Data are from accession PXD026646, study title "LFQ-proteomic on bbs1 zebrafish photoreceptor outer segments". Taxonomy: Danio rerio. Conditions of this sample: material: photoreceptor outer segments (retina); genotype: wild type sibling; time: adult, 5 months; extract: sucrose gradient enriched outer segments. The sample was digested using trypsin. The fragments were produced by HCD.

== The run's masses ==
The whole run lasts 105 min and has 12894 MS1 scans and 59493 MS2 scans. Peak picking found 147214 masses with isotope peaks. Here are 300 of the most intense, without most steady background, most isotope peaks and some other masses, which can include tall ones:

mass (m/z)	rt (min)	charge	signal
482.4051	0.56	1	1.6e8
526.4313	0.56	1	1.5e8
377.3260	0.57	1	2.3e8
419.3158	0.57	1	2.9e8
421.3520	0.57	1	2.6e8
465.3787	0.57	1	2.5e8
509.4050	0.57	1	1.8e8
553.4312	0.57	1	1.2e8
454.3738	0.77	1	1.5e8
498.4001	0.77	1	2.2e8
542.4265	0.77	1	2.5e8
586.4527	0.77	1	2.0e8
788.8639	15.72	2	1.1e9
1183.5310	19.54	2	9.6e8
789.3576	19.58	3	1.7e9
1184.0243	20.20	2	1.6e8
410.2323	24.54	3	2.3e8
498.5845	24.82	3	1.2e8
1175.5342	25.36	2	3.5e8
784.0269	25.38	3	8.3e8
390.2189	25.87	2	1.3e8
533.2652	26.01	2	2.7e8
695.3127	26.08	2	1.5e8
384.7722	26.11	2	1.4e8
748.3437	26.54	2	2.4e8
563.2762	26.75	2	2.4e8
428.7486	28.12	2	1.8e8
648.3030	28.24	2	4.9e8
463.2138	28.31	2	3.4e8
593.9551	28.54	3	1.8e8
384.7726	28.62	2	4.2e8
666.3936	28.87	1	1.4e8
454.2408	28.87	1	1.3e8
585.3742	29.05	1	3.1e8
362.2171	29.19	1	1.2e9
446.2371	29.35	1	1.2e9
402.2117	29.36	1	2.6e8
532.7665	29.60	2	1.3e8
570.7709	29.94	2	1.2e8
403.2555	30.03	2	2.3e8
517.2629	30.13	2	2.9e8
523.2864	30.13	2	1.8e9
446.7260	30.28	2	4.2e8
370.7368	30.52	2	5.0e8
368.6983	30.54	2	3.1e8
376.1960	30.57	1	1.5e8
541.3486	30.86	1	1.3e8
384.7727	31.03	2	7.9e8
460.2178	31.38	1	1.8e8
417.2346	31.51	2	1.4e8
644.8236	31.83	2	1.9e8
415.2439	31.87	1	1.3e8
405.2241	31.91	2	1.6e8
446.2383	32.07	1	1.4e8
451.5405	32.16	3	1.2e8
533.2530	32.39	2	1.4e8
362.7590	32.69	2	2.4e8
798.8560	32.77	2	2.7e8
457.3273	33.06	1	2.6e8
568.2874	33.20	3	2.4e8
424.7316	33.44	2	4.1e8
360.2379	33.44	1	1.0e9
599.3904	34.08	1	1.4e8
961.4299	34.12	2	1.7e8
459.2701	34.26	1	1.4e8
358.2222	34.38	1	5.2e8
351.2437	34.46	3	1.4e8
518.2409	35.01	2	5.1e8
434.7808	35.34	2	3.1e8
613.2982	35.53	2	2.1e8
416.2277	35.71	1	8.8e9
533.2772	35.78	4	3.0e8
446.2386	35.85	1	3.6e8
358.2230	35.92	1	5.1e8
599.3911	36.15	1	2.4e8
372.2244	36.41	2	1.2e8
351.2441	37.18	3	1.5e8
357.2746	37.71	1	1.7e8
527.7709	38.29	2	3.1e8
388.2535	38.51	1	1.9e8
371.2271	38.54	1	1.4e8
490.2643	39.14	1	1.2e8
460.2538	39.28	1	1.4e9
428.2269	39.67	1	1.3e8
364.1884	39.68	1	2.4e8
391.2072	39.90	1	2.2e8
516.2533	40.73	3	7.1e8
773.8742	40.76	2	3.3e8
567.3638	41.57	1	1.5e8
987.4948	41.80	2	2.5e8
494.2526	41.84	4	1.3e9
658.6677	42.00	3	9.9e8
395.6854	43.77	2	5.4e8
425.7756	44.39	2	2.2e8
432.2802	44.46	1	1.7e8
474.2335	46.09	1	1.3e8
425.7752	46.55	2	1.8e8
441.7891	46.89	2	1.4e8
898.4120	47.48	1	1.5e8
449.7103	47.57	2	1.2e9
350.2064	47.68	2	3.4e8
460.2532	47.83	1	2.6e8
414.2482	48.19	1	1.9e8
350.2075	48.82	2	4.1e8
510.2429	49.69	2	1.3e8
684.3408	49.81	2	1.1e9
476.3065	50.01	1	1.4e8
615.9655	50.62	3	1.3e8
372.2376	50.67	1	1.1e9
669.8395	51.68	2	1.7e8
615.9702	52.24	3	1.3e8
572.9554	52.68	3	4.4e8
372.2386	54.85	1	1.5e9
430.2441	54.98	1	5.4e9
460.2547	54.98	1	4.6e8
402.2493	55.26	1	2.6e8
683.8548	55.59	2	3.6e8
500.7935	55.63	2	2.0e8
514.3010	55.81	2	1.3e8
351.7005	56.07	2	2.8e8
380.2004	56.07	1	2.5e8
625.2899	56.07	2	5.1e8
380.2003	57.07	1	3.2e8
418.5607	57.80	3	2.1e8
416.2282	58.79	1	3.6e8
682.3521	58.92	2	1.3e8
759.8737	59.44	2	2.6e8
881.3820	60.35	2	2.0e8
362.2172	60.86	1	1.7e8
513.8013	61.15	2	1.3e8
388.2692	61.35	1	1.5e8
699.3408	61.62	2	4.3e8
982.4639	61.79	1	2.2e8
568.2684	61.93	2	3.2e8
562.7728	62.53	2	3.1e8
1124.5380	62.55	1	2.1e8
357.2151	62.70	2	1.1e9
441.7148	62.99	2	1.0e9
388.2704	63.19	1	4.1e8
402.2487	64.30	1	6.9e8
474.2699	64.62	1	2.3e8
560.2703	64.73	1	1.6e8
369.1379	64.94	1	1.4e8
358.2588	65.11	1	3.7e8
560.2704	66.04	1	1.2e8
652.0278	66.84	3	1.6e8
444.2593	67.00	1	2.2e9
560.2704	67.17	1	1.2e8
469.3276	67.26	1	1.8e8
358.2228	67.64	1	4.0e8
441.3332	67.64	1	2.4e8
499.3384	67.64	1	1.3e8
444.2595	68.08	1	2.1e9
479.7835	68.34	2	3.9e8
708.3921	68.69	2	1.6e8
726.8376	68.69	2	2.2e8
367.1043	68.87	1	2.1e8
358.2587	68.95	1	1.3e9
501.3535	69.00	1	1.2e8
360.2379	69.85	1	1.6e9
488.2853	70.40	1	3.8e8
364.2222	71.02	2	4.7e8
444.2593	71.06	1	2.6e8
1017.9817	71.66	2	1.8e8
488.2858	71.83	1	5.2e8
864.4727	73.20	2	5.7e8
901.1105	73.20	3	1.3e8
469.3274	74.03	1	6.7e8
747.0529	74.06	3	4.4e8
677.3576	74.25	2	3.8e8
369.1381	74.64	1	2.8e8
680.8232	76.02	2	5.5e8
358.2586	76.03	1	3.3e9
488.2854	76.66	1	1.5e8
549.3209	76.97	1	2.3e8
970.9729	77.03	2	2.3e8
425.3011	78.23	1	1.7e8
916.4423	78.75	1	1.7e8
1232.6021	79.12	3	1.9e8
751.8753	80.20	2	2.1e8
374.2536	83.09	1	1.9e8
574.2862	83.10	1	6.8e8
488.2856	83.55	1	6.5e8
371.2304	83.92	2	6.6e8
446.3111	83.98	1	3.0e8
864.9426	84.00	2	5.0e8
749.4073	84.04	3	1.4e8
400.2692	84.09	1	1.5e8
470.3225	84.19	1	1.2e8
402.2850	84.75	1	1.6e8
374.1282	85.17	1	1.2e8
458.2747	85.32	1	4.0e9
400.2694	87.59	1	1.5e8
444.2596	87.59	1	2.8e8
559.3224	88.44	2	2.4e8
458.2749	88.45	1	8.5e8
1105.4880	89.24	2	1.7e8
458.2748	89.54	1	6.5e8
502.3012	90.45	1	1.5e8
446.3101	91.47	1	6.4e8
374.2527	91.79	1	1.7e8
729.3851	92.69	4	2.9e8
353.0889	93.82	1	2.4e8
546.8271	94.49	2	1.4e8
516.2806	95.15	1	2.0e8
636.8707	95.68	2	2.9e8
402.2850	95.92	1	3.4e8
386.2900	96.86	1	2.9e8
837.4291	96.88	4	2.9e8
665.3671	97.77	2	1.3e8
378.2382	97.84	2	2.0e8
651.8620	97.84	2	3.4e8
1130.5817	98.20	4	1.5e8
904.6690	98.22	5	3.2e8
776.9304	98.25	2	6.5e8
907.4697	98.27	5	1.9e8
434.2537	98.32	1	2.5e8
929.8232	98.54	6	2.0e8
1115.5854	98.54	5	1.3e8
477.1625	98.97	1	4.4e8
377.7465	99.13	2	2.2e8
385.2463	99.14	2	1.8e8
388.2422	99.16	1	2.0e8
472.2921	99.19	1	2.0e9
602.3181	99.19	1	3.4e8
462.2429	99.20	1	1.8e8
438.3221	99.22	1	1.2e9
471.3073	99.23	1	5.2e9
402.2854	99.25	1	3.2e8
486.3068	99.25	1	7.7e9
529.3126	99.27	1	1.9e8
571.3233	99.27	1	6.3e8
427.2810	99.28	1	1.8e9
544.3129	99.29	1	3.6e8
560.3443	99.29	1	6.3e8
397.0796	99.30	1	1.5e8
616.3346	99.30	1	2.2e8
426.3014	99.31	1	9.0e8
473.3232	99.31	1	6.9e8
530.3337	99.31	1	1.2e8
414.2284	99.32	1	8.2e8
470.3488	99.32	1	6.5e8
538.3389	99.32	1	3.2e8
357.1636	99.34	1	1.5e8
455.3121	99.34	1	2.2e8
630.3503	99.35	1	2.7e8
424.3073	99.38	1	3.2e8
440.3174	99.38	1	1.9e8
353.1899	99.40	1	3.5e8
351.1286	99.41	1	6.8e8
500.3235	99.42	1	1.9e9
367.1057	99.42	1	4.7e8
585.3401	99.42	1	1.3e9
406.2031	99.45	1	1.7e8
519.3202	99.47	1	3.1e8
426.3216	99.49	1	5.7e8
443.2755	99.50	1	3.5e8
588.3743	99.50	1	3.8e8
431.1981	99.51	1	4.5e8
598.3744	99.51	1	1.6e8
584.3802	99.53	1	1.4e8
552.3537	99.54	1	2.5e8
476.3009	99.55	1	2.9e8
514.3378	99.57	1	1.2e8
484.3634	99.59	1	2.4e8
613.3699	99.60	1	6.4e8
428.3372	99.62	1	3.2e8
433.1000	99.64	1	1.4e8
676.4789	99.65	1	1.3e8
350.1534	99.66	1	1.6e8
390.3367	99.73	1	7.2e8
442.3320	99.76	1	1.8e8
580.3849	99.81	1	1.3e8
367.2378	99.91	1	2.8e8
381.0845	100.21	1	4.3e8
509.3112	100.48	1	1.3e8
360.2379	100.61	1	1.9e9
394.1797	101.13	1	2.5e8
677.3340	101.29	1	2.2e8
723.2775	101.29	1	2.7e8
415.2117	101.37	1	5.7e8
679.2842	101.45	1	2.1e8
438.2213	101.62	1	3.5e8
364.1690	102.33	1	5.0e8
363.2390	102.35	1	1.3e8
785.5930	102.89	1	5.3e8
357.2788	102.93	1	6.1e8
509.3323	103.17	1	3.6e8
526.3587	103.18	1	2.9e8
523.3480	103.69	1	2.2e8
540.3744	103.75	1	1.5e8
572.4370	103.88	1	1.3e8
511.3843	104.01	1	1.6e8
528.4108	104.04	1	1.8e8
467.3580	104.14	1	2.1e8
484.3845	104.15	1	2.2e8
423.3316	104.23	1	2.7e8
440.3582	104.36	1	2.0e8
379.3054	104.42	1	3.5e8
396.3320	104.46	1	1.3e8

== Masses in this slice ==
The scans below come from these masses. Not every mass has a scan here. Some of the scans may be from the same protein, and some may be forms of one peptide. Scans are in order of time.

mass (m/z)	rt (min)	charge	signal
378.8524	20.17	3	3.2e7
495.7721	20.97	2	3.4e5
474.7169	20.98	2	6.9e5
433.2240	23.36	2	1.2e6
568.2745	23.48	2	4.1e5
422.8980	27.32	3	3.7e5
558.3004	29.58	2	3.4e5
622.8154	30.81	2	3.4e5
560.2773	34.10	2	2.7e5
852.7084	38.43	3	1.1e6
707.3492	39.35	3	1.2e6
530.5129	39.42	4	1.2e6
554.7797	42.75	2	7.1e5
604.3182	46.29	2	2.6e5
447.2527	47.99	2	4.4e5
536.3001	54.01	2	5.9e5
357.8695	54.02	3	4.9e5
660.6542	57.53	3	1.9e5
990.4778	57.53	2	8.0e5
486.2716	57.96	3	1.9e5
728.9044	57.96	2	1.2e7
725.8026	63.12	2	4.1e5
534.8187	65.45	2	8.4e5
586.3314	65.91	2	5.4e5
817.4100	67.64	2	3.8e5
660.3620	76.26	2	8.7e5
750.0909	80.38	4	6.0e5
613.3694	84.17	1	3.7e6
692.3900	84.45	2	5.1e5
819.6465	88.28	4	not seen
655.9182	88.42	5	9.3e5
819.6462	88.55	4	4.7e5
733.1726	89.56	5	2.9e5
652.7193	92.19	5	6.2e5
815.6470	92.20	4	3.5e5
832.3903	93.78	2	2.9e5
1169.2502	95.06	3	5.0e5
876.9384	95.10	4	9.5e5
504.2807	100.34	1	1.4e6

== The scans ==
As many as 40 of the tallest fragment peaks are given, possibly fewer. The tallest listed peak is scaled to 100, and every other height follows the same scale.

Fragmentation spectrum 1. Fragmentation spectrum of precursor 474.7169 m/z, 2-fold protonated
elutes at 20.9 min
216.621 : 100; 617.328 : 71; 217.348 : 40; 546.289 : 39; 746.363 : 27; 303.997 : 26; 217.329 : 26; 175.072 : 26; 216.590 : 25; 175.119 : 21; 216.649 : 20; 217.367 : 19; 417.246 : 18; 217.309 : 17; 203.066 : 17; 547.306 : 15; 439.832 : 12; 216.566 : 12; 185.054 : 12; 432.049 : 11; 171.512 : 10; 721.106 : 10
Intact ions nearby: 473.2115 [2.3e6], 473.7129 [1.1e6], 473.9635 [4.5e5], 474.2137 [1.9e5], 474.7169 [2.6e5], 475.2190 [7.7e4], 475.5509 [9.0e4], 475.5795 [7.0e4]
Fragment matches: y1+ 175.12, y3+ 417.25, y4+ 546.29, y5+ 617.33, y6+ 746.36, b2+ 203.07, b2-H2O+ 185.05, a2+ 175.07
Peptide: DSEAELER
Assignment confidence: 99%
Runners-up: n/a
From: Septin (septin15, A0A8M9PMV4)

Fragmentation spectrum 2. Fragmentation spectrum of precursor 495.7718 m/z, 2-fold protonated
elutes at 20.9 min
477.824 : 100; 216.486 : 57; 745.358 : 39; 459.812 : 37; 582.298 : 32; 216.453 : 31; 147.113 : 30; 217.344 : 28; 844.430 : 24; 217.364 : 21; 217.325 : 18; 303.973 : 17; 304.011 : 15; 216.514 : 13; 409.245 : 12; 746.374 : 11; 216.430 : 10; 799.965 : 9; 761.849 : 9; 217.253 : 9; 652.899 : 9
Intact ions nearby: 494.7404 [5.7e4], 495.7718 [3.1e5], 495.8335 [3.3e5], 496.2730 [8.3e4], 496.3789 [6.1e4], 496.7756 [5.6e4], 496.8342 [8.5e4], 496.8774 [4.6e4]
Fragment matches: y1+ 147.11, y3+ 409.25, b5+ 582.30, b6+ 745.36, b7+ 844.43
Peptide: NVRPDYVK
Assignment confidence: 55%
Runners-up: n/a
From: Superoxide dismutase (sod2, Q6P980), if the peptide is right

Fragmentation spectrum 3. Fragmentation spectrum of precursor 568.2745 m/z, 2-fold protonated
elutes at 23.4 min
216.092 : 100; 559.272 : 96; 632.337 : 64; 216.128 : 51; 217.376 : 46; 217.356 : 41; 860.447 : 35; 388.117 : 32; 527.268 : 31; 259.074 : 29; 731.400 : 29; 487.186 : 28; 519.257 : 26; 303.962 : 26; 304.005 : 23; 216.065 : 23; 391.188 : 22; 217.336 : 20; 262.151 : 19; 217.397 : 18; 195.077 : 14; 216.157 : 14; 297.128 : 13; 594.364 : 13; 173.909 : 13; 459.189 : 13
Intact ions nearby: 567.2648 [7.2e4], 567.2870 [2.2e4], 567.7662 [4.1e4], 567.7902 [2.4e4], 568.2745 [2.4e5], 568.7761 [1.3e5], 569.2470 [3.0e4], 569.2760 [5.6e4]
Fragment matches: y2+ 262.15, y3+ 391.19, y4+ 519.26, y5+ 632.34, y6+ 731.40, y7+ 860.45, b2-NH3+ 259.07, b3-NH3+ 388.12, b4-NH3+ 487.19, precursor-H2O++ 559.27
Peptide: QM[+15.9949]EVLQESR
Assignment confidence: 99%
Runners-up: n/a
From: Tubulin-specific chaperone A (tbca, Q7ZV25)

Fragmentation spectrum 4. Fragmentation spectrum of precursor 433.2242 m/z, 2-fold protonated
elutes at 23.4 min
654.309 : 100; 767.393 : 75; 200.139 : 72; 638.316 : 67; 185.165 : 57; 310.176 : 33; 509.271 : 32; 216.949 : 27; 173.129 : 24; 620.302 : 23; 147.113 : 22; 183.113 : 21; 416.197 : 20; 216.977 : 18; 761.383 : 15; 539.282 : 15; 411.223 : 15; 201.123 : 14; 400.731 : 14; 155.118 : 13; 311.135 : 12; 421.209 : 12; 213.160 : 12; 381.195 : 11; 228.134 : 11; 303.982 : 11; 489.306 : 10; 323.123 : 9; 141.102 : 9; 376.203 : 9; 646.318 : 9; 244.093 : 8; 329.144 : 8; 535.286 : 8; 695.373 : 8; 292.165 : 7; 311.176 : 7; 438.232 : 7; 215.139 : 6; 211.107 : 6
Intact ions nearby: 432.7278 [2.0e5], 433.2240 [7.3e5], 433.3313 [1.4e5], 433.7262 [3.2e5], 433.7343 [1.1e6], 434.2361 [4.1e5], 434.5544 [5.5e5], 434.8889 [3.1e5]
Fragment matches: y1+ 147.11, y2+ 310.18, y3+ 438.23, y4+ 509.27, y5+ 638.32, y6++ 376.20, b2+ 228.13, y2-H2O+ 292.17, y3-NH3+ 421.21, y5-H2O+ 620.30, b2-NH3+ 211.11, a2+ 200.14, EAQ-H2O internal 311.14, EAQ internal 329.14
Peptide: NLEAQYK
Assignment confidence: 99%
Runners-up: n/a
From: Septin (septin15, A0A8M9PMV4)

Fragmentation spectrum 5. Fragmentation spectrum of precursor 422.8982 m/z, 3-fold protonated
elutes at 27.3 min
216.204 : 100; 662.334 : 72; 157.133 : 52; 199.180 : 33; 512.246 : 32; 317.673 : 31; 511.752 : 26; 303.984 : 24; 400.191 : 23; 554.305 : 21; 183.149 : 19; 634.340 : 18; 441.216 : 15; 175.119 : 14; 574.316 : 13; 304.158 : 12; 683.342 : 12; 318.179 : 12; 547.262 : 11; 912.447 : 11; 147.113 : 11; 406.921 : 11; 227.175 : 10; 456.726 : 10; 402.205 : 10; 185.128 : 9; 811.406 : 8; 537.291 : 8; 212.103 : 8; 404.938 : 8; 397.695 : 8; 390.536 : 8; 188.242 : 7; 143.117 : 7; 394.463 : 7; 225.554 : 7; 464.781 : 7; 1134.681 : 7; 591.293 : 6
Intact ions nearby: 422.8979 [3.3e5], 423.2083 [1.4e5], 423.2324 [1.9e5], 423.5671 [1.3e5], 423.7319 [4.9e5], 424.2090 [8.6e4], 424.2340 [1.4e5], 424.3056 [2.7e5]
Fragment matches: y1+ 175.12, y2+ 304.16, y3+ 441.22, y4+ 554.31, y5+ 683.34, y6+ 811.41, y7+ 912.45, y7++ 456.73, b2+ 227.18, y3-H2O++ 212.10, y6-NH3++ 397.70, y8-H2O++ 511.75, y8-NH3++ 512.25, a2+ 199.18
Peptide: IIQTQELHER
Assignment confidence: 99%
Runners-up: n/a
From: Rootletin isoform X1 (crocc, A0AC58IFC5)

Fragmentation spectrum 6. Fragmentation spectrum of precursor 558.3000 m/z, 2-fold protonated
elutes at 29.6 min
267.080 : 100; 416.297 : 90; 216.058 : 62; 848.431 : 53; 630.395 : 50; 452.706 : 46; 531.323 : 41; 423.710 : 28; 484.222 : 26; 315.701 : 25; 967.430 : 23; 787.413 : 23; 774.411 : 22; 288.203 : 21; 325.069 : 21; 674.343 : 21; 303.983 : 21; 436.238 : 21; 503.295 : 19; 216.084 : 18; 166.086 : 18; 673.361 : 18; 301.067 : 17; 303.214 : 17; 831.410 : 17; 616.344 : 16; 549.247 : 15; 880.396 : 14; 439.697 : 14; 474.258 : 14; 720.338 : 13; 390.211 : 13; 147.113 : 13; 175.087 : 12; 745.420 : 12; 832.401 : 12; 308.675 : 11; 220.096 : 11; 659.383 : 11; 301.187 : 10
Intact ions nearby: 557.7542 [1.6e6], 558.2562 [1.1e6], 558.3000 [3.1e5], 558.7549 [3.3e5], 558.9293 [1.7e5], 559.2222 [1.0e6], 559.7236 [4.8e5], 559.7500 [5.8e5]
Fragment matches: y1+ 147.11, y4+ 474.26, y6+ 674.34, y7+ 787.41
Peptide: ATGVIAEPETK
Assignment confidence: 90%
Runners-up: n/a
From: protein-serine/threonine phosphatase (ppm1kb, A0A8M1P874)

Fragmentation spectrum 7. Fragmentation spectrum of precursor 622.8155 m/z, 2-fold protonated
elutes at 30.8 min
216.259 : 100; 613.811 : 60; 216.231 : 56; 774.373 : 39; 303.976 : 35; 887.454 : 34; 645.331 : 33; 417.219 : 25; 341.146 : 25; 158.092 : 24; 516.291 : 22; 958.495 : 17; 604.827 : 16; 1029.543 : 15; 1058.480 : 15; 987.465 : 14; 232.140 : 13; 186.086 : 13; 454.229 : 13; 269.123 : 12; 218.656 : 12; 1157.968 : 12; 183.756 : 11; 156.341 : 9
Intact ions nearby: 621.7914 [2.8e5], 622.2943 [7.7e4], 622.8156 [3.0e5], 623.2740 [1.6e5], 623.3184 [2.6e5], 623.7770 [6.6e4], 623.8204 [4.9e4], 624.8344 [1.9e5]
Fragment matches: y2+ 232.14, y4+ 417.22, y5+ 516.29, y6+ 645.33, y7+ 774.37, y8+ 887.45, y9+ 958.50, y10+ 1029.54, y1-NH3+ 158.09, b3-H2O+ 269.12, b4-NH3+ 341.15, b5-NH3+ 454.23, precursor-H2O++ 613.81, GQ internal 186.09
Peptide: QSAALEEVGQGR
Assignment confidence: 99%
Runners-up: n/a
From: Rootletin isoform X1 (crocc, A0AC58IFC5)

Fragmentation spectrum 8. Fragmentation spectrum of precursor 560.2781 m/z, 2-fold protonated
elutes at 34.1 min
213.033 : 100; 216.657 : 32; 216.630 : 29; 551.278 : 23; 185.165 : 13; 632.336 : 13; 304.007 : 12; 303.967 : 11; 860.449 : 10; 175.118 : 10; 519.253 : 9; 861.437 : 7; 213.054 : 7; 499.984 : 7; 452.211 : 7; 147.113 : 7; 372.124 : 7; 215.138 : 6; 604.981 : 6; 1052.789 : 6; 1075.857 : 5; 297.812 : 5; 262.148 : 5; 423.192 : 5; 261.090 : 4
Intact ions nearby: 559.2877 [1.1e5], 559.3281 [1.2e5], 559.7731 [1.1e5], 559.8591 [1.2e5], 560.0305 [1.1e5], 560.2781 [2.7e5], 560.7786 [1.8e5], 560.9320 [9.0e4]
Compared with scan 3, the neutral mass is about 15.99 Da lighter. The peaks in common include scan 3's y2+, y4+, y5+ and y7+.
Fragment matches: y1+ 175.12, y2+ 262.15, y4+ 519.25, y5+ 632.34, y7+ 860.45, b3-NH3+ 372.12, precursor-H2O++ 551.28
Peptide: QMEVLQESR
Assignment confidence: 99%
Runners-up: n/a
From: Tubulin-specific chaperone A (tbca, Q7ZV25)

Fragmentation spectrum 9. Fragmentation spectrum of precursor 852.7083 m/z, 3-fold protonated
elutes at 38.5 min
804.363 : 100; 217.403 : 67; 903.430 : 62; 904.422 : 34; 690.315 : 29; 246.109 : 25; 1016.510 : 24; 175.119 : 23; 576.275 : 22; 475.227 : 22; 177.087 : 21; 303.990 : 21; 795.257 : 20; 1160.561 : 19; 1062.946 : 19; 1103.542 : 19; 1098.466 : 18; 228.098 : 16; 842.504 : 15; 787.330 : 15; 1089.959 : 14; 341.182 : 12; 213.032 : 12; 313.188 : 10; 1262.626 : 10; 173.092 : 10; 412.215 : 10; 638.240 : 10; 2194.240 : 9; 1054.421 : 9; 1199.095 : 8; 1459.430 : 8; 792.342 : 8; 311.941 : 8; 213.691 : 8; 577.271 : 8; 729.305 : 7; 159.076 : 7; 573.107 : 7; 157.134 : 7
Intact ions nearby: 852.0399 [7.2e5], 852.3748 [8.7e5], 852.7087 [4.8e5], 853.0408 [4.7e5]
Fragment matches: no ion series assigned
Peptide: unassigned

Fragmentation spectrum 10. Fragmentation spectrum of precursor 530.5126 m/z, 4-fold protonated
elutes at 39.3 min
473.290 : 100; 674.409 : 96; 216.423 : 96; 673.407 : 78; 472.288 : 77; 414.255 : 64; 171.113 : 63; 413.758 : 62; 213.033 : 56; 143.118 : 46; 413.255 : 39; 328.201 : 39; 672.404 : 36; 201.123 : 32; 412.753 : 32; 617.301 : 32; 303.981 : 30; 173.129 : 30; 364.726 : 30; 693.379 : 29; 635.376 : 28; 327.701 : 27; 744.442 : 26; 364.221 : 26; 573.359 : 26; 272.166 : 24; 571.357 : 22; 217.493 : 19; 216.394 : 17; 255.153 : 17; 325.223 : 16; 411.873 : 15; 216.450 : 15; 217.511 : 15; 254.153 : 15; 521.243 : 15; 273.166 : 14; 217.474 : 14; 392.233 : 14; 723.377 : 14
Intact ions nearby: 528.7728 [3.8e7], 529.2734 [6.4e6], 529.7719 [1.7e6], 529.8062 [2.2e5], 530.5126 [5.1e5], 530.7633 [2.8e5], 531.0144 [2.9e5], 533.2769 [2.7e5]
Fragment matches: y6+ 693.38, y11++ 617.30, y11+++ 411.87, b8+ 723.38, b6-H2O+ 521.24
Peptide: HTAAGTLAYPEENAPIGHNR
Assignment confidence: 60%
Runners-up: n/a
From: 5,6-dihydroxyindole-2-carboxylic acid oxidase (tyrp1b, Q6DGE4), if the peptide is right

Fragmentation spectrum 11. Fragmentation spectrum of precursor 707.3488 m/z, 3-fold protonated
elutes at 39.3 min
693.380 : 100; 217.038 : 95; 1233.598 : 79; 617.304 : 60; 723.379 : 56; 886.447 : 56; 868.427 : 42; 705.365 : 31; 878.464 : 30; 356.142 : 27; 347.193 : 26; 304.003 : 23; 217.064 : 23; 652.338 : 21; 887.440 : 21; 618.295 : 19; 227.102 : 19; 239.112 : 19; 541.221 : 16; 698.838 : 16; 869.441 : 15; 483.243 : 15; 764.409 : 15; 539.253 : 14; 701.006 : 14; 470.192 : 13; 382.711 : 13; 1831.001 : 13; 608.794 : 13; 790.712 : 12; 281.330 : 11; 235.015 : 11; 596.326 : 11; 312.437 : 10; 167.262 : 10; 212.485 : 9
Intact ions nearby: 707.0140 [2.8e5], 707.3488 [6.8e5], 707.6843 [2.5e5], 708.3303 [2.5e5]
Fragment matches: y4+ 483.24, y5+ 596.33, y6+ 693.38, y6++ 347.19, y7+ 764.41, y7++ 382.71, y8+ 878.46, y11+ 1233.60, y11++ 617.30, y12++ 698.84, b2+ 239.11, b6+ 539.25, b7+ 652.34, b8+ 723.38, b9+ 886.45, y11-NH3++ 608.79, b8-H2O+ 705.37, b9-H2O+ 868.43, precursor-H2O+++ 701.01, PE internal 227.10, PEEN internal 470.19, PEENA internal 541.22
Peptide: HTAAGTLAYPEENAPIGHNR selected as M+1
Assignment confidence: 99%
Runners-up: n/a
From: 5,6-dihydroxyindole-2-carboxylic acid oxidase (tyrp1b, Q6DGE4)

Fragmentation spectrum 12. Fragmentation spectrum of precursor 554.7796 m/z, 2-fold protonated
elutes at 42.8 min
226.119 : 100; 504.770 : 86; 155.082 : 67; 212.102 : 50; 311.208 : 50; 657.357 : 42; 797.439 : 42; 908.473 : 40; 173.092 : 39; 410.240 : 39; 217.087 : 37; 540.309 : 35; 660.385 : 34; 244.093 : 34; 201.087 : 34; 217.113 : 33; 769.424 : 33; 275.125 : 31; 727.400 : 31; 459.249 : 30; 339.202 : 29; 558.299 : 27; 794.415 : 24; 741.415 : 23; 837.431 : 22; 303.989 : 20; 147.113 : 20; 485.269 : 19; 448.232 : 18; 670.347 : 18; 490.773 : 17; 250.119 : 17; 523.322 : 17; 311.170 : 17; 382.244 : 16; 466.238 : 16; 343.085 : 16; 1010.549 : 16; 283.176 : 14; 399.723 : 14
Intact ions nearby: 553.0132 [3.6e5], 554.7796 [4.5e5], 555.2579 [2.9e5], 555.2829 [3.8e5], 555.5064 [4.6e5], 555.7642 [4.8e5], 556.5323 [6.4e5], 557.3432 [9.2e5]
Fragment matches: y1+ 147.11, y7+ 837.43, y8+ 908.47, b2+ 201.09, a2+ 173.09
Peptide: AEAGDEYLIK
Assignment confidence: 90%
Runners-up: n/a
From: Tubulin-specific chaperone A (tbca, Q7ZV25)

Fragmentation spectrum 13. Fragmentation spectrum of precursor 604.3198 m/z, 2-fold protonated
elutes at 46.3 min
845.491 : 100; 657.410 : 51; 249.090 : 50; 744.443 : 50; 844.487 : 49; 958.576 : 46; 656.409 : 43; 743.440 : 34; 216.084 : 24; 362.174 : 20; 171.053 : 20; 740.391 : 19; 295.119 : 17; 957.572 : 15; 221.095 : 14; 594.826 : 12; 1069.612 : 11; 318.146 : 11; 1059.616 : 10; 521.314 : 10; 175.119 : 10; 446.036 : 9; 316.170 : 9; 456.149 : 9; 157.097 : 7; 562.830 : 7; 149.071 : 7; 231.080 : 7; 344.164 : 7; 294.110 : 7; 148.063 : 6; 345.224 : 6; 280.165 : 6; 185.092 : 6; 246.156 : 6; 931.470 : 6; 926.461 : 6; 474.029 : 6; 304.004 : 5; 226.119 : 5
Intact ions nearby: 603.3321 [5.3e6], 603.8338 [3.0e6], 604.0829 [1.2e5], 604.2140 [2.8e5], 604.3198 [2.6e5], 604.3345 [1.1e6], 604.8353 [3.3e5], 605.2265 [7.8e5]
Fragment matches: y1+ 175.12, y6+ 740.39, y8+ 926.46
Peptide: APIADPEPELR
Assignment confidence: 90%
Runners-up: n/a
From: Protein 4.1 (epb41a, A0AC58I125)
Further peaks fit a co-eluting peptide: M[+15.9949]TLTSPTIVAR (2+), giving y2+ 246.16, b2+ 249.09, y3+ 345.22, b3+ 362.17, y6+ 656.41, y7+ 743.44, y8+ 844.49, y9+ 957.57

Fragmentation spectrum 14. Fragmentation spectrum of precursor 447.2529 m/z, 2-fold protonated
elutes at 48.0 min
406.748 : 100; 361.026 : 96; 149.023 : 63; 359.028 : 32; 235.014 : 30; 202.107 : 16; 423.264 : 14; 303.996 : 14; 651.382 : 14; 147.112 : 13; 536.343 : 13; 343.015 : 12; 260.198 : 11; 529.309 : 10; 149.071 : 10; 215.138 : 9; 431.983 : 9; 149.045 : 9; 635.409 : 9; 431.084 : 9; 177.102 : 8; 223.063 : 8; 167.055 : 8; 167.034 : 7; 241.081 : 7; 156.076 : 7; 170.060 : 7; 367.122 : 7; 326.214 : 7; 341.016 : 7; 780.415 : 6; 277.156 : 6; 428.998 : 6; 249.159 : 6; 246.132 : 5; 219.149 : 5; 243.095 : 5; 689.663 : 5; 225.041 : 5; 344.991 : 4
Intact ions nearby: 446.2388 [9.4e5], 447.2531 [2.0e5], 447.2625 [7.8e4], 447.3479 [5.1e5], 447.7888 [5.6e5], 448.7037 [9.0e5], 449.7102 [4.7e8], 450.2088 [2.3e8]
Fragment matches: y1+ 147.11, y2+ 260.20, y3+ 423.26, y4+ 536.34, y5+ 635.41, b2-H2O+ 241.08
Peptide: EEVLYIK
Assignment confidence: 90%
Runners-up: n/a
From: Tubulin-specific chaperone A (tbca, Q7ZV25)

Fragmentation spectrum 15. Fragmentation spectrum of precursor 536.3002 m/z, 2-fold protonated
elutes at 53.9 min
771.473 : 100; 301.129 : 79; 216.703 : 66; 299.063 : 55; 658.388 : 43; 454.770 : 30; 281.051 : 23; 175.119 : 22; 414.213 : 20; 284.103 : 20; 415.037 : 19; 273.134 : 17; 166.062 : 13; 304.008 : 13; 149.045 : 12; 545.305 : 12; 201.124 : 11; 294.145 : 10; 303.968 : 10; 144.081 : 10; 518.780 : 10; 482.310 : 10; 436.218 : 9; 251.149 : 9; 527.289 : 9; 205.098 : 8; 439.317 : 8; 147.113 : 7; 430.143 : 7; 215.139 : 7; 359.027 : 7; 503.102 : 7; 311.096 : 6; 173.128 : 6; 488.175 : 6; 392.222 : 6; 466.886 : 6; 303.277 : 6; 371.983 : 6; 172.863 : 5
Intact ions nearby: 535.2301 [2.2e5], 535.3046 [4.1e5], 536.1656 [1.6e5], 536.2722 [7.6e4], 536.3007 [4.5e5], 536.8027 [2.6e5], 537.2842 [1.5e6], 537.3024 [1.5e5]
Fragment matches: y1+ 175.12, y4+ 545.31, y5+ 658.39, y6+ 771.47, y7++ 454.77, b2+ 301.13, b3+ 414.21, a2+ 273.13, HL internal 251.15
Peptide: YHLLQLER
Assignment confidence: 99%
Runners-up: n/a
From: 5,6-dihydroxyindole-2-carboxylic acid oxidase (tyrp1b, Q6DGE4)

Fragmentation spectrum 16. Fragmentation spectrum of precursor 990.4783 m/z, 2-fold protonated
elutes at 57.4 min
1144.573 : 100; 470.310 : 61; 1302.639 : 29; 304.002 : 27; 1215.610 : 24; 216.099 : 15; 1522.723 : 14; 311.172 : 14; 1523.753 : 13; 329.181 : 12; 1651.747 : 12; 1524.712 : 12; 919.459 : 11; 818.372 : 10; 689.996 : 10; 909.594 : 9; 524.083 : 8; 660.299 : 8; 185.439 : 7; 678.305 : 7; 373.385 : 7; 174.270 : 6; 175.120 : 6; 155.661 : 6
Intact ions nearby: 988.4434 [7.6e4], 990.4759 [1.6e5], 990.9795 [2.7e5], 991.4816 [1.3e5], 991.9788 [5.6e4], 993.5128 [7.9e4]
Fragment matches: y1+ 175.12, y4+ 470.31, y8+ 919.46, y10+ 1144.57, y11+ 1215.61, y12+ 1302.64, y14+ 1522.72, y15+ 1651.75, b2+ 216.10, b3+ 329.18, b6+ 678.31, b3-H2O+ 311.17, b6-H2O+ 660.30, b8-H2O+ 818.37
Peptide: NTIEGYSAPQGNYDPVVR
Assignment confidence: 99%
Runners-up: n/a
From: 5,6-dihydroxyindole-2-carboxylic acid oxidase (tyrp1b, Q6DGE4)

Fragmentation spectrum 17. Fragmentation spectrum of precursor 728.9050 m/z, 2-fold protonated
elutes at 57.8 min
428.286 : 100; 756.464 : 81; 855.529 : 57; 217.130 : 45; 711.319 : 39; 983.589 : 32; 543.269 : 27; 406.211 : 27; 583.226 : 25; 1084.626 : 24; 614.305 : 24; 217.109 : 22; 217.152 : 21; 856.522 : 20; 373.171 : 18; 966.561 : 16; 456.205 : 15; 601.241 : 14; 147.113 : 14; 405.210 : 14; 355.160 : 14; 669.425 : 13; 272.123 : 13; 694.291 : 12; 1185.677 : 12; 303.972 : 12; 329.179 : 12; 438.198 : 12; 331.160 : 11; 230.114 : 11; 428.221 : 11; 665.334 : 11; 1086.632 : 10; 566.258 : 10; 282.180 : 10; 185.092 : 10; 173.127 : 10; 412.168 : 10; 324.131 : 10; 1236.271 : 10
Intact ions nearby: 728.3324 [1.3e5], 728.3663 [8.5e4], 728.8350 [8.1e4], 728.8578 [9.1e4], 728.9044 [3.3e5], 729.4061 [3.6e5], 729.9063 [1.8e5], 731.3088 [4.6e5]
Fragment matches: y1+ 147.11, y4+ 428.29, y6+ 669.43, y7+ 756.46, y8+ 855.53, y9+ 983.59, y10+ 1084.63, y11+ 1185.68, b3+ 272.12, b4+ 373.17, y9-NH3+ 966.56, b4-H2O+ 355.16, b5-H2O+ 456.21, TQ internal 230.11, PAL internal 282.18, TQV internal 329.18, TTQ internal 331.16
Peptide: GDVTTQVSLQPALK
Assignment confidence: 99%
Runners-up: n/a
From: Superoxide dismutase (sod2, Q6P980)

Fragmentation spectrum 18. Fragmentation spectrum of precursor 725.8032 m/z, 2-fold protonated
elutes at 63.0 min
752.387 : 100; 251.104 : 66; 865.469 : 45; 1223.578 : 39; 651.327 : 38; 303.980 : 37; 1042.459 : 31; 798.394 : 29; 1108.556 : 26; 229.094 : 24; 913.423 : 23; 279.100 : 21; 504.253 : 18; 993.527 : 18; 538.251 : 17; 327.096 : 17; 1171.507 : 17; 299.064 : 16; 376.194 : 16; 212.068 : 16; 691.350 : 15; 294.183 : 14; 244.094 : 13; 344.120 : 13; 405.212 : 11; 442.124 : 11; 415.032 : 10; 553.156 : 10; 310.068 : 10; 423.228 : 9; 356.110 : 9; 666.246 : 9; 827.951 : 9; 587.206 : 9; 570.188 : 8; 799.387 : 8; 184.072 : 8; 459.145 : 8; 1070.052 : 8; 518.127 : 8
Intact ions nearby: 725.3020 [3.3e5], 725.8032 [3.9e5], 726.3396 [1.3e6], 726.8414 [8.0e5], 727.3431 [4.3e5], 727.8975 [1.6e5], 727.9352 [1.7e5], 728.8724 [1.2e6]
Fragment matches: y3+ 376.19, y4+ 504.25, y5+ 651.33, y6+ 798.39, y7+ 913.42, y8+ 1042.46, y9+ 1171.51, b2+ 279.10, a2+ 251.10
Peptide: DYEEDFFQNSR selected as M+1
Assignment confidence: 99%
Runners-up: n/a
From: Dynamin-like GTPase OPA1, mitochondrial (opa1, Q5U3A7)

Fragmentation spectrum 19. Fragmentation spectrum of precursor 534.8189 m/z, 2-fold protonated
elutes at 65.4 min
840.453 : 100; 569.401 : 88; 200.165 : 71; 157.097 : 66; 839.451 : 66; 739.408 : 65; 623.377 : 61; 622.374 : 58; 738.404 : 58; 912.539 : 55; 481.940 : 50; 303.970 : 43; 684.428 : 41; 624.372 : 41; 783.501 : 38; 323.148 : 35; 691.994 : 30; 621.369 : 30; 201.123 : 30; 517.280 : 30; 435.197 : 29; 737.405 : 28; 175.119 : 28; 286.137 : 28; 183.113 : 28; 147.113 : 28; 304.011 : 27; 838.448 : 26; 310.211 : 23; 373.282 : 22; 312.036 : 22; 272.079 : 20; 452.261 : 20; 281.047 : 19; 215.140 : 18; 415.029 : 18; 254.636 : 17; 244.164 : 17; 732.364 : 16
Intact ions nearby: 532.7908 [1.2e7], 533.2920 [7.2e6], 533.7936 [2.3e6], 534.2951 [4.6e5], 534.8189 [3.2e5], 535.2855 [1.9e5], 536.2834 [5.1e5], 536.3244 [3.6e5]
Fragment matches: y1+ 147.11, y3+ 373.28, y5+ 569.40, y6+ 684.43, y7+ 783.50, y8+ 912.54, b2+ 157.10, b3+ 286.14, PVL internal 310.21
Peptide: GVEVDPVLIK
Assignment confidence: 99%
Runners-up: n/a
From: Dynamin-like GTPase OPA1, mitochondrial (opa1, Q5U3A7)

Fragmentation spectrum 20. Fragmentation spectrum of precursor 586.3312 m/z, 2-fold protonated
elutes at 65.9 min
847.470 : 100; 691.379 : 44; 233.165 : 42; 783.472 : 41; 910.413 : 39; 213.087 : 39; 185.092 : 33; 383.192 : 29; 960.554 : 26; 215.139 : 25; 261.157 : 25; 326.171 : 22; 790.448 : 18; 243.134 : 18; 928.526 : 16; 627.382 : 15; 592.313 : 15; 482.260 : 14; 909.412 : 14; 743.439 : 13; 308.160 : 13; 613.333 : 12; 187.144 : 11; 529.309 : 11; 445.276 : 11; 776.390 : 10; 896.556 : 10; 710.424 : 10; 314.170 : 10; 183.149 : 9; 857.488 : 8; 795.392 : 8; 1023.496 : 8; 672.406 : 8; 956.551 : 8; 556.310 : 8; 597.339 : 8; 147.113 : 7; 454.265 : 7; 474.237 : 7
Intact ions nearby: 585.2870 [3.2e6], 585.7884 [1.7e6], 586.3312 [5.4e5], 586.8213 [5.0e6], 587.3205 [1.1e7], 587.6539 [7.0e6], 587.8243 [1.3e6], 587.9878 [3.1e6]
Fragment matches: y1+ 147.11, y5+ 597.34, y6+ 710.42, y7+ 857.49, y8+ 928.53, b2+ 243.13, b3+ 314.17, b5-H2O+ 556.31, a2+ 215.14
Peptide: LEAFIEALHK selected as M+1
Assignment confidence: 85%
Runners-up: n/a
From: Dynamin-like GTPase OPA1, mitochondrial (opa1, Q5U3A7)

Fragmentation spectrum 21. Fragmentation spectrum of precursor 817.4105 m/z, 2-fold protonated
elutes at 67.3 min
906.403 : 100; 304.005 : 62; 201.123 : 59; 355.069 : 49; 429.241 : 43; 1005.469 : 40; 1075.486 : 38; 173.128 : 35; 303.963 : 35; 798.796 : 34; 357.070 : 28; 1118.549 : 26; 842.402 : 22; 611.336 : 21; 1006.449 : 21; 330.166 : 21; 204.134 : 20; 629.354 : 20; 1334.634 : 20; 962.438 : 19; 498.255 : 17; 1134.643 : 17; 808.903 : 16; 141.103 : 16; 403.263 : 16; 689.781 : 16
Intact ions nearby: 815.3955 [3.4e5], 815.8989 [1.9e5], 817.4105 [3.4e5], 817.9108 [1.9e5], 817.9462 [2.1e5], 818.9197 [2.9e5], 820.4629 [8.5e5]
Fragment matches: y2+ 204.13, y4+ 429.24, y8+ 906.40, y9+ 1005.47, y10+ 1118.55, y12+ 1334.63, b2+ 201.12, b6+ 629.35, y8-CH4SO+ 842.40, b5-H2O+ 498.26, b6-H2O+ 611.34, a2+ 173.13, precursor-NH3++ 808.90, TDL internal 330.17
Peptide: SIVTDLVSQM[+15.9949]DPQGK
Assignment confidence: 99%
Runners-up: n/a
From: Dynamin-like GTPase OPA1, mitochondrial (opa1, Q5U3A7)

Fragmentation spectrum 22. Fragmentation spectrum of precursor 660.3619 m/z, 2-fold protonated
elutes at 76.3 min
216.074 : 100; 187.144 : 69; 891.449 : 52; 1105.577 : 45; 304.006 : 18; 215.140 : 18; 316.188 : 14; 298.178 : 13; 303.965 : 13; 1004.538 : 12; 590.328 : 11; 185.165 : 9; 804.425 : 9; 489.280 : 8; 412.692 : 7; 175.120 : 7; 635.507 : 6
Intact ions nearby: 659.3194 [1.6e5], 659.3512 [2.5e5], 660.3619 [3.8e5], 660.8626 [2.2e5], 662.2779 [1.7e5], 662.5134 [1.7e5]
Fragment matches: y1+ 175.12, y4+ 489.28, y5+ 590.33, y7+ 804.43, y8+ 891.45, y9+ 1004.54, y10+ 1105.58, b2+ 215.14, b3+ 316.19, b3-H2O+ 298.18, a2+ 187.14
Peptide: TITISDVTNSLR
Assignment confidence: 99%
Runners-up: n/a
From: Protein 4.1 (epb41a, A0AC58I125)

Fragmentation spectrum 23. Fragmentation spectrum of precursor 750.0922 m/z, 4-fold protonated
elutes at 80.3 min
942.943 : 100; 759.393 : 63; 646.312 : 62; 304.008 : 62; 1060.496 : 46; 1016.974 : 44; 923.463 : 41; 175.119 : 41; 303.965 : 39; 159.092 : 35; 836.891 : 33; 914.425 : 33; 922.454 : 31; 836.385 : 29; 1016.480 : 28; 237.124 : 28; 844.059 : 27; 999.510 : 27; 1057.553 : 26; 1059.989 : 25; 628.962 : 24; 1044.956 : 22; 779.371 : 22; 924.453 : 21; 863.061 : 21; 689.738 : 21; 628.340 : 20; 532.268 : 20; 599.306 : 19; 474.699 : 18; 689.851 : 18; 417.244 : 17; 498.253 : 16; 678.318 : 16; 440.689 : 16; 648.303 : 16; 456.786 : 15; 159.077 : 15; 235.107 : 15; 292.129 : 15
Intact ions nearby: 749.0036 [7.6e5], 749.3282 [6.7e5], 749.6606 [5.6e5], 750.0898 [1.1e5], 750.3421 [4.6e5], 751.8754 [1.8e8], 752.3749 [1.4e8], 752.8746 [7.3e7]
Fragment matches: y1+ 175.12, y3+ 498.25, y4+ 599.31, y8+ 999.51, y14++ 836.39, y16++ 914.43, y17++ 942.94, y17+++ 628.96, y18++ 1016.48, y19++ 1059.99, a2+ 237.12, SFG internal 292.13, imm. W 159.09, y14++ 13C 836.89, y18++ 13C 1016.97, y19++ 13C 1060.50
Peptide: TYM[+15.9949]GPGQQSFGGVDFSHEGPGFVTWHR
Assignment confidence: 90%
Runners-up: n/a
From: 5,6-dihydroxyindole-2-carboxylic acid oxidase (tyrp1b, Q6DGE4)

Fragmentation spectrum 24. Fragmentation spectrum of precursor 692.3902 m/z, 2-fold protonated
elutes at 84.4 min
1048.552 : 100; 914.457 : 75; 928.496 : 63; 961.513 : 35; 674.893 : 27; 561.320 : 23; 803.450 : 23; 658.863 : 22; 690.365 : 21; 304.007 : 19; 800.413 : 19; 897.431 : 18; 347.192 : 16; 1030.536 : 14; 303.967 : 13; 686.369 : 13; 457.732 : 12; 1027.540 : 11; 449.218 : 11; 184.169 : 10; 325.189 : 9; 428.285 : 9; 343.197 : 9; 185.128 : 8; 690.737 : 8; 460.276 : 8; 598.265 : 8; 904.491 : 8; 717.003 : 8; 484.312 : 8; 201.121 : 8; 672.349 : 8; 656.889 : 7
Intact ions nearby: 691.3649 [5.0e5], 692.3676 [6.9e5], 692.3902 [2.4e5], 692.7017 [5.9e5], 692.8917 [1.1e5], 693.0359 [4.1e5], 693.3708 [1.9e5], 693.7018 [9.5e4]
Fragment matches: y4+ 460.28, y8+ 928.50, b2+ 185.13, b4+ 343.20, y2-NH3+ 201.12, b4-H2O+ 325.19
Peptide: LASALPELEEIAK
Assignment confidence: 90%
Runners-up: n/a
From: Dynamin-like GTPase OPA1, mitochondrial (opa1, Q5U3A7)
Further peaks fit a co-eluting peptide: KLELSDNNISGTLETLAEK (3+), giving y3+ 347.19, b4+ 484.31, b6+ 686.37, y6+ 690.37, b7+ 800.41, y7+ 803.45, b8+ 914.46, b9+ 1027.54, y10+ 1048.55

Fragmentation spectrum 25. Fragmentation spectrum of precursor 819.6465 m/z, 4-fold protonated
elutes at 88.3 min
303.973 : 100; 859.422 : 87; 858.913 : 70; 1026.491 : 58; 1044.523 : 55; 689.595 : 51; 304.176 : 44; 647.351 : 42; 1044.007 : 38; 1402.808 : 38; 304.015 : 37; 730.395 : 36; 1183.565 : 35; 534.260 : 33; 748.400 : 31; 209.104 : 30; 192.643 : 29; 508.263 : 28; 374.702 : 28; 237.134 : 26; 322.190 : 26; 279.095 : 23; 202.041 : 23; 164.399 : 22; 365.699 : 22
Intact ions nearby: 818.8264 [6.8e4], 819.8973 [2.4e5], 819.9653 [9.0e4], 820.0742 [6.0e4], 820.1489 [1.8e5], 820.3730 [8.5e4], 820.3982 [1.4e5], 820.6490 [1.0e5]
Fragment matches: y4+ 508.26, y14++ 858.91, y18++ 1044.01, b2+ 209.10, b3+ 322.19, b5+ 534.26, b6+ 647.35, b7+ 748.40, b7++ 374.70, b9+ 1026.49, b3-H2O+ 304.18, b7-H2O+ 730.40, b7-H2O++ 365.70, y14++ 13C 859.42
Peptide: HALPDLTYDYGALEPHIC[+57.0215]AEIM[+15.9949]QLHHSK
Assignment confidence: 90%
Runners-up: n/a
From: Superoxide dismutase (sod2, Q6P980)

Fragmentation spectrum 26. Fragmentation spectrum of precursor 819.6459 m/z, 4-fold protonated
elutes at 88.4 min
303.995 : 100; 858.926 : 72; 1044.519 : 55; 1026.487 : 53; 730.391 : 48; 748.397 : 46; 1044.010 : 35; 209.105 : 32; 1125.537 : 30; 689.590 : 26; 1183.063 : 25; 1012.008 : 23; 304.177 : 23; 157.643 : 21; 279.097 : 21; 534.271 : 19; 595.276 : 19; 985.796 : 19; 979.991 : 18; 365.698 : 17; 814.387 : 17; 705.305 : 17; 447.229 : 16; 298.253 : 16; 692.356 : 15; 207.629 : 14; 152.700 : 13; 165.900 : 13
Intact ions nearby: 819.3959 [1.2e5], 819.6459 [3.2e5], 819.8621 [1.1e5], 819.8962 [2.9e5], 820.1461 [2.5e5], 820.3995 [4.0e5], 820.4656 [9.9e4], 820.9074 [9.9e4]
Same precursor as scan 25 and at about the same time. The peaks in common include scan 25's b2+, b5+, b7+, b9+, y14++ and y18++.
Fragment matches: y14++ 858.93, y16++ 979.99, y18++ 1044.01, y19++ 1125.54, y20++ 1183.06, b2+ 209.11, b5+ 534.27, b7+ 748.40, b9+ 1026.49, b10++ 595.28, y18-CH4SO++ 1012.01, b3-H2O+ 304.18, b7-H2O+ 730.39, b7-H2O++ 365.70, b8-H2O++ 447.23, YD internal 279.10, PDLTYD internal 705.31, y18++ 13C 1044.52
Peptide: HALPDLTYDYGALEPHIC[+57.0215]AEIM[+15.9949]QLHHSK
Assignment confidence: 90%
Runners-up: n/a
From: Superoxide dismutase (sod2, Q6P980)

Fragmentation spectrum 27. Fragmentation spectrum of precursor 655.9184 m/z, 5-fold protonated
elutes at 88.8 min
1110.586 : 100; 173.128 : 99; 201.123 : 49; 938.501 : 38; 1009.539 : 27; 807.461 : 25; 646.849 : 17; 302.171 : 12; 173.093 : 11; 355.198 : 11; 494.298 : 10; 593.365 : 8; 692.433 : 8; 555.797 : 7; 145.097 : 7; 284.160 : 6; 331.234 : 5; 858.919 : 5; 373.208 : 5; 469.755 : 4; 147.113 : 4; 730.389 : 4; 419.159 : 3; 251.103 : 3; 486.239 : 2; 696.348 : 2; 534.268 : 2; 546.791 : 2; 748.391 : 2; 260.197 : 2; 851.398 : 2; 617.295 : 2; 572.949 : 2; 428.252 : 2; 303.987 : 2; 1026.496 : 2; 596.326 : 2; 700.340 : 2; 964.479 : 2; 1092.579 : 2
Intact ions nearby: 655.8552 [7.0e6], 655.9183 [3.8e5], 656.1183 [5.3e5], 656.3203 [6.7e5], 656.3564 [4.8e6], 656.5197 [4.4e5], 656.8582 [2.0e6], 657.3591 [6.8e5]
The same neutral mass as scan 26, at another charge and at about the same time. The peaks in common include scan 26's b5+, b7+, b9+ and y14++.
Fragment matches: y1+ 147.11, y8+ 1009.54, y14++ 858.92, y14+++ 572.95, y18+++ 696.35, b5+ 534.27, b7+ 748.39, b9+ 1026.50, y5-H2O++ 302.17, b7-H2O+ 730.39
Peptide: HALPDLTYDYGALEPHIC[+57.0215]AEIM[+15.9949]QLHHSK
Assignment confidence: 90%
Runners-up: n/a
From: Superoxide dismutase (sod2, Q6P980)
Further peaks fit a co-eluting peptide: TVTAMDVVYALK (2+), giving b2+ 201.12, y2+ 260.20, y3+ 331.23, b4+ 373.21, y4+ 494.30, y5+ 593.37, y6+ 692.43, y7+ 807.46, y8+ 938.50, y10+ 1110.59

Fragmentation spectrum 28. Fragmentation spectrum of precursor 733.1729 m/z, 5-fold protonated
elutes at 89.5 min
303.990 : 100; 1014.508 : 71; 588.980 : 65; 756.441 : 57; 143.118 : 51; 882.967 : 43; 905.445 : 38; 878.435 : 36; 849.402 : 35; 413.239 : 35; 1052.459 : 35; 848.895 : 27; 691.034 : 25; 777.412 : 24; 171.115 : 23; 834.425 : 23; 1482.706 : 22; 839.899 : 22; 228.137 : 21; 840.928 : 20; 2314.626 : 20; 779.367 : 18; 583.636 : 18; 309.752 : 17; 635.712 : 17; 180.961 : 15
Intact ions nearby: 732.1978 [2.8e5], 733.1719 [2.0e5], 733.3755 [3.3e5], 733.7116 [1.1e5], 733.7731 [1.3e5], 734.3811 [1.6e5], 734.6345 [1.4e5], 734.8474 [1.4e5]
Fragment matches: y15++ 777.41, y16++ 834.43, y17++ 882.97, y17+++ 588.98, b15++ 848.90, b16++ 905.45, b8-H2O+ 779.37, b15-H2O++ 839.90, GELL internal 413.24, b15++ 13C 849.40
Peptide: FNGGGHINHTIFWTNLSPNGGGEPQGELLEAIKR selected as M+1
Assignment confidence: 60%
Runners-up: n/a
From: Superoxide dismutase (sod2, Q6P980), if the peptide is right

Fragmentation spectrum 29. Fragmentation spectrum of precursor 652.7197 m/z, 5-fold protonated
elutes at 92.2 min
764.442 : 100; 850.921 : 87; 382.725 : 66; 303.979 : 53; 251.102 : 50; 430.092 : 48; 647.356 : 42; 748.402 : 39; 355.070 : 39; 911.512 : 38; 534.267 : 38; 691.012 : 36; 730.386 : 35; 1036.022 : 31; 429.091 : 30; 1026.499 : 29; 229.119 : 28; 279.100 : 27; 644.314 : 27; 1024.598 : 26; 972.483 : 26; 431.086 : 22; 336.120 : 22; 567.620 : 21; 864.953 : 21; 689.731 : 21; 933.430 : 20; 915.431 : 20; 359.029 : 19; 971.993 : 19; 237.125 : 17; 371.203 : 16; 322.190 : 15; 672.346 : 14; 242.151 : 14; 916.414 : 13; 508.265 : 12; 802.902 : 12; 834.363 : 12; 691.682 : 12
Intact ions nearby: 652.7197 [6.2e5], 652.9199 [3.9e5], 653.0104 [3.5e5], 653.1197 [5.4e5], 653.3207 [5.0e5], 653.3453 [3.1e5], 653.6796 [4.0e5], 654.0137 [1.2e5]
Compared with scan 26, the neutral mass is about 15.99 Da lighter. Shared peaks include that scan's b5+, b7+ and b9+. Moved by the same mass, divided by the ion's charge: that scan's y14++ to 850.92, y16++ to 971.99, y18++ to 1036.02.
Fragment matches: y3+ 371.20, y4+ 508.27, y14++ 850.92, y14+++ 567.62, y16++ 971.99, y18++ 1036.02, y18+++ 691.01, b3+ 322.19, b5+ 534.27, b6+ 647.36, b7+ 748.40, b9+ 1026.50, b7-H2O+ 730.39, GAL internal 242.15, DYG internal 336.12
Peptide: HALPDLTYDYGALEPHIC[+57.0215]AEIMQLHHSK
Assignment confidence: 90%
Runners-up: n/a
From: Superoxide dismutase (sod2, Q6P980)
Further peaks fit a co-eluting peptide: LDANSFDAVIFPGGHGIVK (3+), giving b2+ 229.12, y8+ 764.44, b8+ 834.36, y9+ 911.51, b9+ 933.43, y10+ 1024.60

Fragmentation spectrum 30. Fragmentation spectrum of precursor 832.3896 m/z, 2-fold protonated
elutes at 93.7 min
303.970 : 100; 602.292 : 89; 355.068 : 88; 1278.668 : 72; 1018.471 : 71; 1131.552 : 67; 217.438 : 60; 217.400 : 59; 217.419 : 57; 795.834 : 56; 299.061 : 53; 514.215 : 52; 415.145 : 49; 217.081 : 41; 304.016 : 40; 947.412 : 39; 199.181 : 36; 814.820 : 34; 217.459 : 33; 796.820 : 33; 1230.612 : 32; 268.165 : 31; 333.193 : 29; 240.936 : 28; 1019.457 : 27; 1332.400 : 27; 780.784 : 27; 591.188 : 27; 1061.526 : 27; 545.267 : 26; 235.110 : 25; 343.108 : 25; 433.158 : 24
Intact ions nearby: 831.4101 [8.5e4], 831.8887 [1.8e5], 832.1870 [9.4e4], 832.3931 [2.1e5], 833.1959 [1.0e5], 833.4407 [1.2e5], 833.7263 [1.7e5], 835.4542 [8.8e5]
Fragment matches: y2+ 333.19, y4+ 545.27, y5+ 602.29, y8+ 947.41, y9+ 1018.47, y10+ 1131.55, y11+ 1230.61, b2+ 217.08, b4+ 433.16, b4-H2O+ 415.15, b5-H2O+ 514.22
Peptide: DTESVIADMVGPDWK selected as M+1
Assignment confidence: 99%
Runners-up: n/a
From: Dynamin-like GTPase OPA1, mitochondrial (opa1, Q5U3A7)

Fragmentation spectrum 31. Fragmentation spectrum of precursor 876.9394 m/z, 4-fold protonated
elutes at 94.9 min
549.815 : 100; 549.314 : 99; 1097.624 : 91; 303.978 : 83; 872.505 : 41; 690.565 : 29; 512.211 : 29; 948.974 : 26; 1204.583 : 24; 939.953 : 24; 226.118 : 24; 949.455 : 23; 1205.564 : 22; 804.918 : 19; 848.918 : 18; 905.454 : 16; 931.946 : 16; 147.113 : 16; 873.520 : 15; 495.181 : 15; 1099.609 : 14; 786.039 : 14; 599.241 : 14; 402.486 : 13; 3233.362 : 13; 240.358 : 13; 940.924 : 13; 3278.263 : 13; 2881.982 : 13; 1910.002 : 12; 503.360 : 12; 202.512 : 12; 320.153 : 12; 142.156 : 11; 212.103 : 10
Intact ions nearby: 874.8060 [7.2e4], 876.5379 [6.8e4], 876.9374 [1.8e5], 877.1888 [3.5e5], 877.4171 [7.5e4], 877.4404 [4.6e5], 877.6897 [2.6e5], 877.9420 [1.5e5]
Fragment matches: y1+ 147.11, y8+ 872.51, y10+ 1097.62, y10++ 549.31, y16++ 804.92, b15++ 848.92, b16++ 905.45, b17++ 948.97, b23++ 1204.58, b17-H2O++ 939.95, PN internal 212.10, PQ internal 226.12, PNGGGE internal 512.21, y10++ 13C 549.82
Peptide: FNGGGHINHTIFWTNLSPNGGGEPQGELLEAIK
Assignment confidence: 60%
Runners-up: n/a
From: Superoxide dismutase (sod2, Q6P980), if the peptide is right

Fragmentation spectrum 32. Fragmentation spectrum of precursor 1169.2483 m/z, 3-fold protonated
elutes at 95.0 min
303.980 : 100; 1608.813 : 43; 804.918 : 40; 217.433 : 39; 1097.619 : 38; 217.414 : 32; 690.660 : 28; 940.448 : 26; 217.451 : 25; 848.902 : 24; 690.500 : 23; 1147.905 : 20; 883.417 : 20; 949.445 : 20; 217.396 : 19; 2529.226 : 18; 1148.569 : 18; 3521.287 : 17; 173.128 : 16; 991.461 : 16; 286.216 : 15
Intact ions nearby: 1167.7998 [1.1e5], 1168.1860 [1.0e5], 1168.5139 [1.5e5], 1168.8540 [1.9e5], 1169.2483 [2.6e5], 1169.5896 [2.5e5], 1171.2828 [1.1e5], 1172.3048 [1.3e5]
Fragment matches: y10+ 1097.62, y16+ 1608.81, y16++ 804.92, b11+ 1148.57, b15++ 848.90, b17-NH3++ 940.45
Peptide: FNGGGHINHTIFWTNLSPNGGGEPQGELLEAIK selected as M+1
Assignment confidence: 60%
Runners-up: n/a
From: Superoxide dismutase (sod2, Q6P980), if the peptide is right

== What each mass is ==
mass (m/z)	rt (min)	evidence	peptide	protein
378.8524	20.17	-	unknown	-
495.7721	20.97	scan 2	NVRPDYVK (uncertain)	sod2, if the peptide is right
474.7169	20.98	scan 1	DSEAELER	septin15
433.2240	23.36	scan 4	NLEAQYK	septin15
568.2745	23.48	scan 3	QM[+15.9949]EVLQESR	tbca
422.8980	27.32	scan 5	IIQTQELHER	crocc
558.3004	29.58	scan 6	ATGVIAEPETK	ppm1kb
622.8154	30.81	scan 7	QSAALEEVGQGR	crocc
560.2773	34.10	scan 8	QMEVLQESR	tbca
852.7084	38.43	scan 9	unknown	-
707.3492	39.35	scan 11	HTAAGTLAYPEENAPIGHNR selected as M+1	tyrp1b
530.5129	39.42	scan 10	HTAAGTLAYPEENAPIGHNR (uncertain)	tyrp1b, if the peptide is right
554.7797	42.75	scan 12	AEAGDEYLIK	tbca
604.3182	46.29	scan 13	APIADPEPELR	epb41a
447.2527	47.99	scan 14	EEVLYIK	tbca
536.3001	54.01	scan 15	YHLLQLER	tyrp1b
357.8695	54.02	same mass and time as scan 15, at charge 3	YHLLQLER	tyrp1b
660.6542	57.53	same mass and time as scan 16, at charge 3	NTIEGYSAPQGNYDPVVR	tyrp1b
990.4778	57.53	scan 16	NTIEGYSAPQGNYDPVVR	tyrp1b
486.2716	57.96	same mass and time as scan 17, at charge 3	GDVTTQVSLQPALK	sod2
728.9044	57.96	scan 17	GDVTTQVSLQPALK	sod2
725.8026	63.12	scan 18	DYEEDFFQNSR selected as M+1	opa1
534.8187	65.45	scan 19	GVEVDPVLIK	opa1
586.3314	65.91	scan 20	LEAFIEALHK selected as M+1	opa1
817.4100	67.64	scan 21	SIVTDLVSQM[+15.9949]DPQGK	opa1
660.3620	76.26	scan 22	TITISDVTNSLR	epb41a
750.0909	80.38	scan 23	TYM[+15.9949]GPGQQSFGGVDFSHEGPGFVTWHR	tyrp1b
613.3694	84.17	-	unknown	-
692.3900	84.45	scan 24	LASALPELEEIAK	opa1
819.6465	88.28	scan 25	HALPDLTYDYGALEPHIC[+57.0215]AEIM[+15.9949]QLHHSK	sod2
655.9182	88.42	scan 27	HALPDLTYDYGALEPHIC[+57.0215]AEIM[+15.9949]QLHHSK	sod2
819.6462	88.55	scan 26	HALPDLTYDYGALEPHIC[+57.0215]AEIM[+15.9949]QLHHSK	sod2
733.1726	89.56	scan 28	FNGGGHINHTIFWTNLSPNGGGEPQGELLEAIKR selected as M+1 (uncertain)	sod2, if the peptide is right
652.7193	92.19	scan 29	HALPDLTYDYGALEPHIC[+57.0215]AEIMQLHHSK	sod2
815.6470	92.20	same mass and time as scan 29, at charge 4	HALPDLTYDYGALEPHIC[+57.0215]AEIMQLHHSK	sod2
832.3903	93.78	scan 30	DTESVIADMVGPDWK selected as M+1	opa1
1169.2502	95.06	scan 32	FNGGGHINHTIFWTNLSPNGGGEPQGELLEAIK selected as M+1 (uncertain)	sod2, if the peptide is right
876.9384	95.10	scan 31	FNGGGHINHTIFWTNLSPNGGGEPQGELLEAIK (uncertain)	sod2, if the peptide is right
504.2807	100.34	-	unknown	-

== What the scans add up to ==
- Scans 1 and 4: 2 peptides of Septin (septin15, A0A8M9PMV4). These scans cover residues 403-410 and 418-424 of its 468 residues.
- Scans 3, 8, 12 and 14: 3 peptides of Tubulin-specific chaperone A (tbca, Q7ZV25). These scans cover residues 22-28, 42-51 and 53-61 of its 108 residues.
- Scans 5 and 7: 2 peptides of Rootletin isoform X1 (crocc, A0AC58IFC5). These scans cover residues 499-508 and 827-838 of its 2011 residues.
- Scans 11, 15, 16 and 23: 4 peptides of 5,6-dihydroxyindole-2-carboxylic acid oxidase (tyrp1b, Q6DGE4). These scans cover residues 189-223, 347-364 and 408-427 of its 526 residues. Scan 10 may belong here too.
- Scans 13 and 22: 2 peptides of Protein 4.1 (epb41a, A0AC58I125). These scans cover residues 137-147 and 859-870 of its 986 residues.
- Scans 17, 25, 26, 27 and 29: 2 peptides of Superoxide dismutase (sod2, Q6P980). These scans cover residues 28-55 and 78-91 of its 224 residues. Scans 2, 28, 31 and 32 may belong here too.
- Scans 18, 19, 20, 21, 24 and 30: 6 peptides of Dynamin-like GTPase OPA1, mitochondrial (opa1, Q5U3A7). These scans cover residues 151-163, 452-466, 523-533, 764-778, 831-840 and 955-964 of its 966 residues.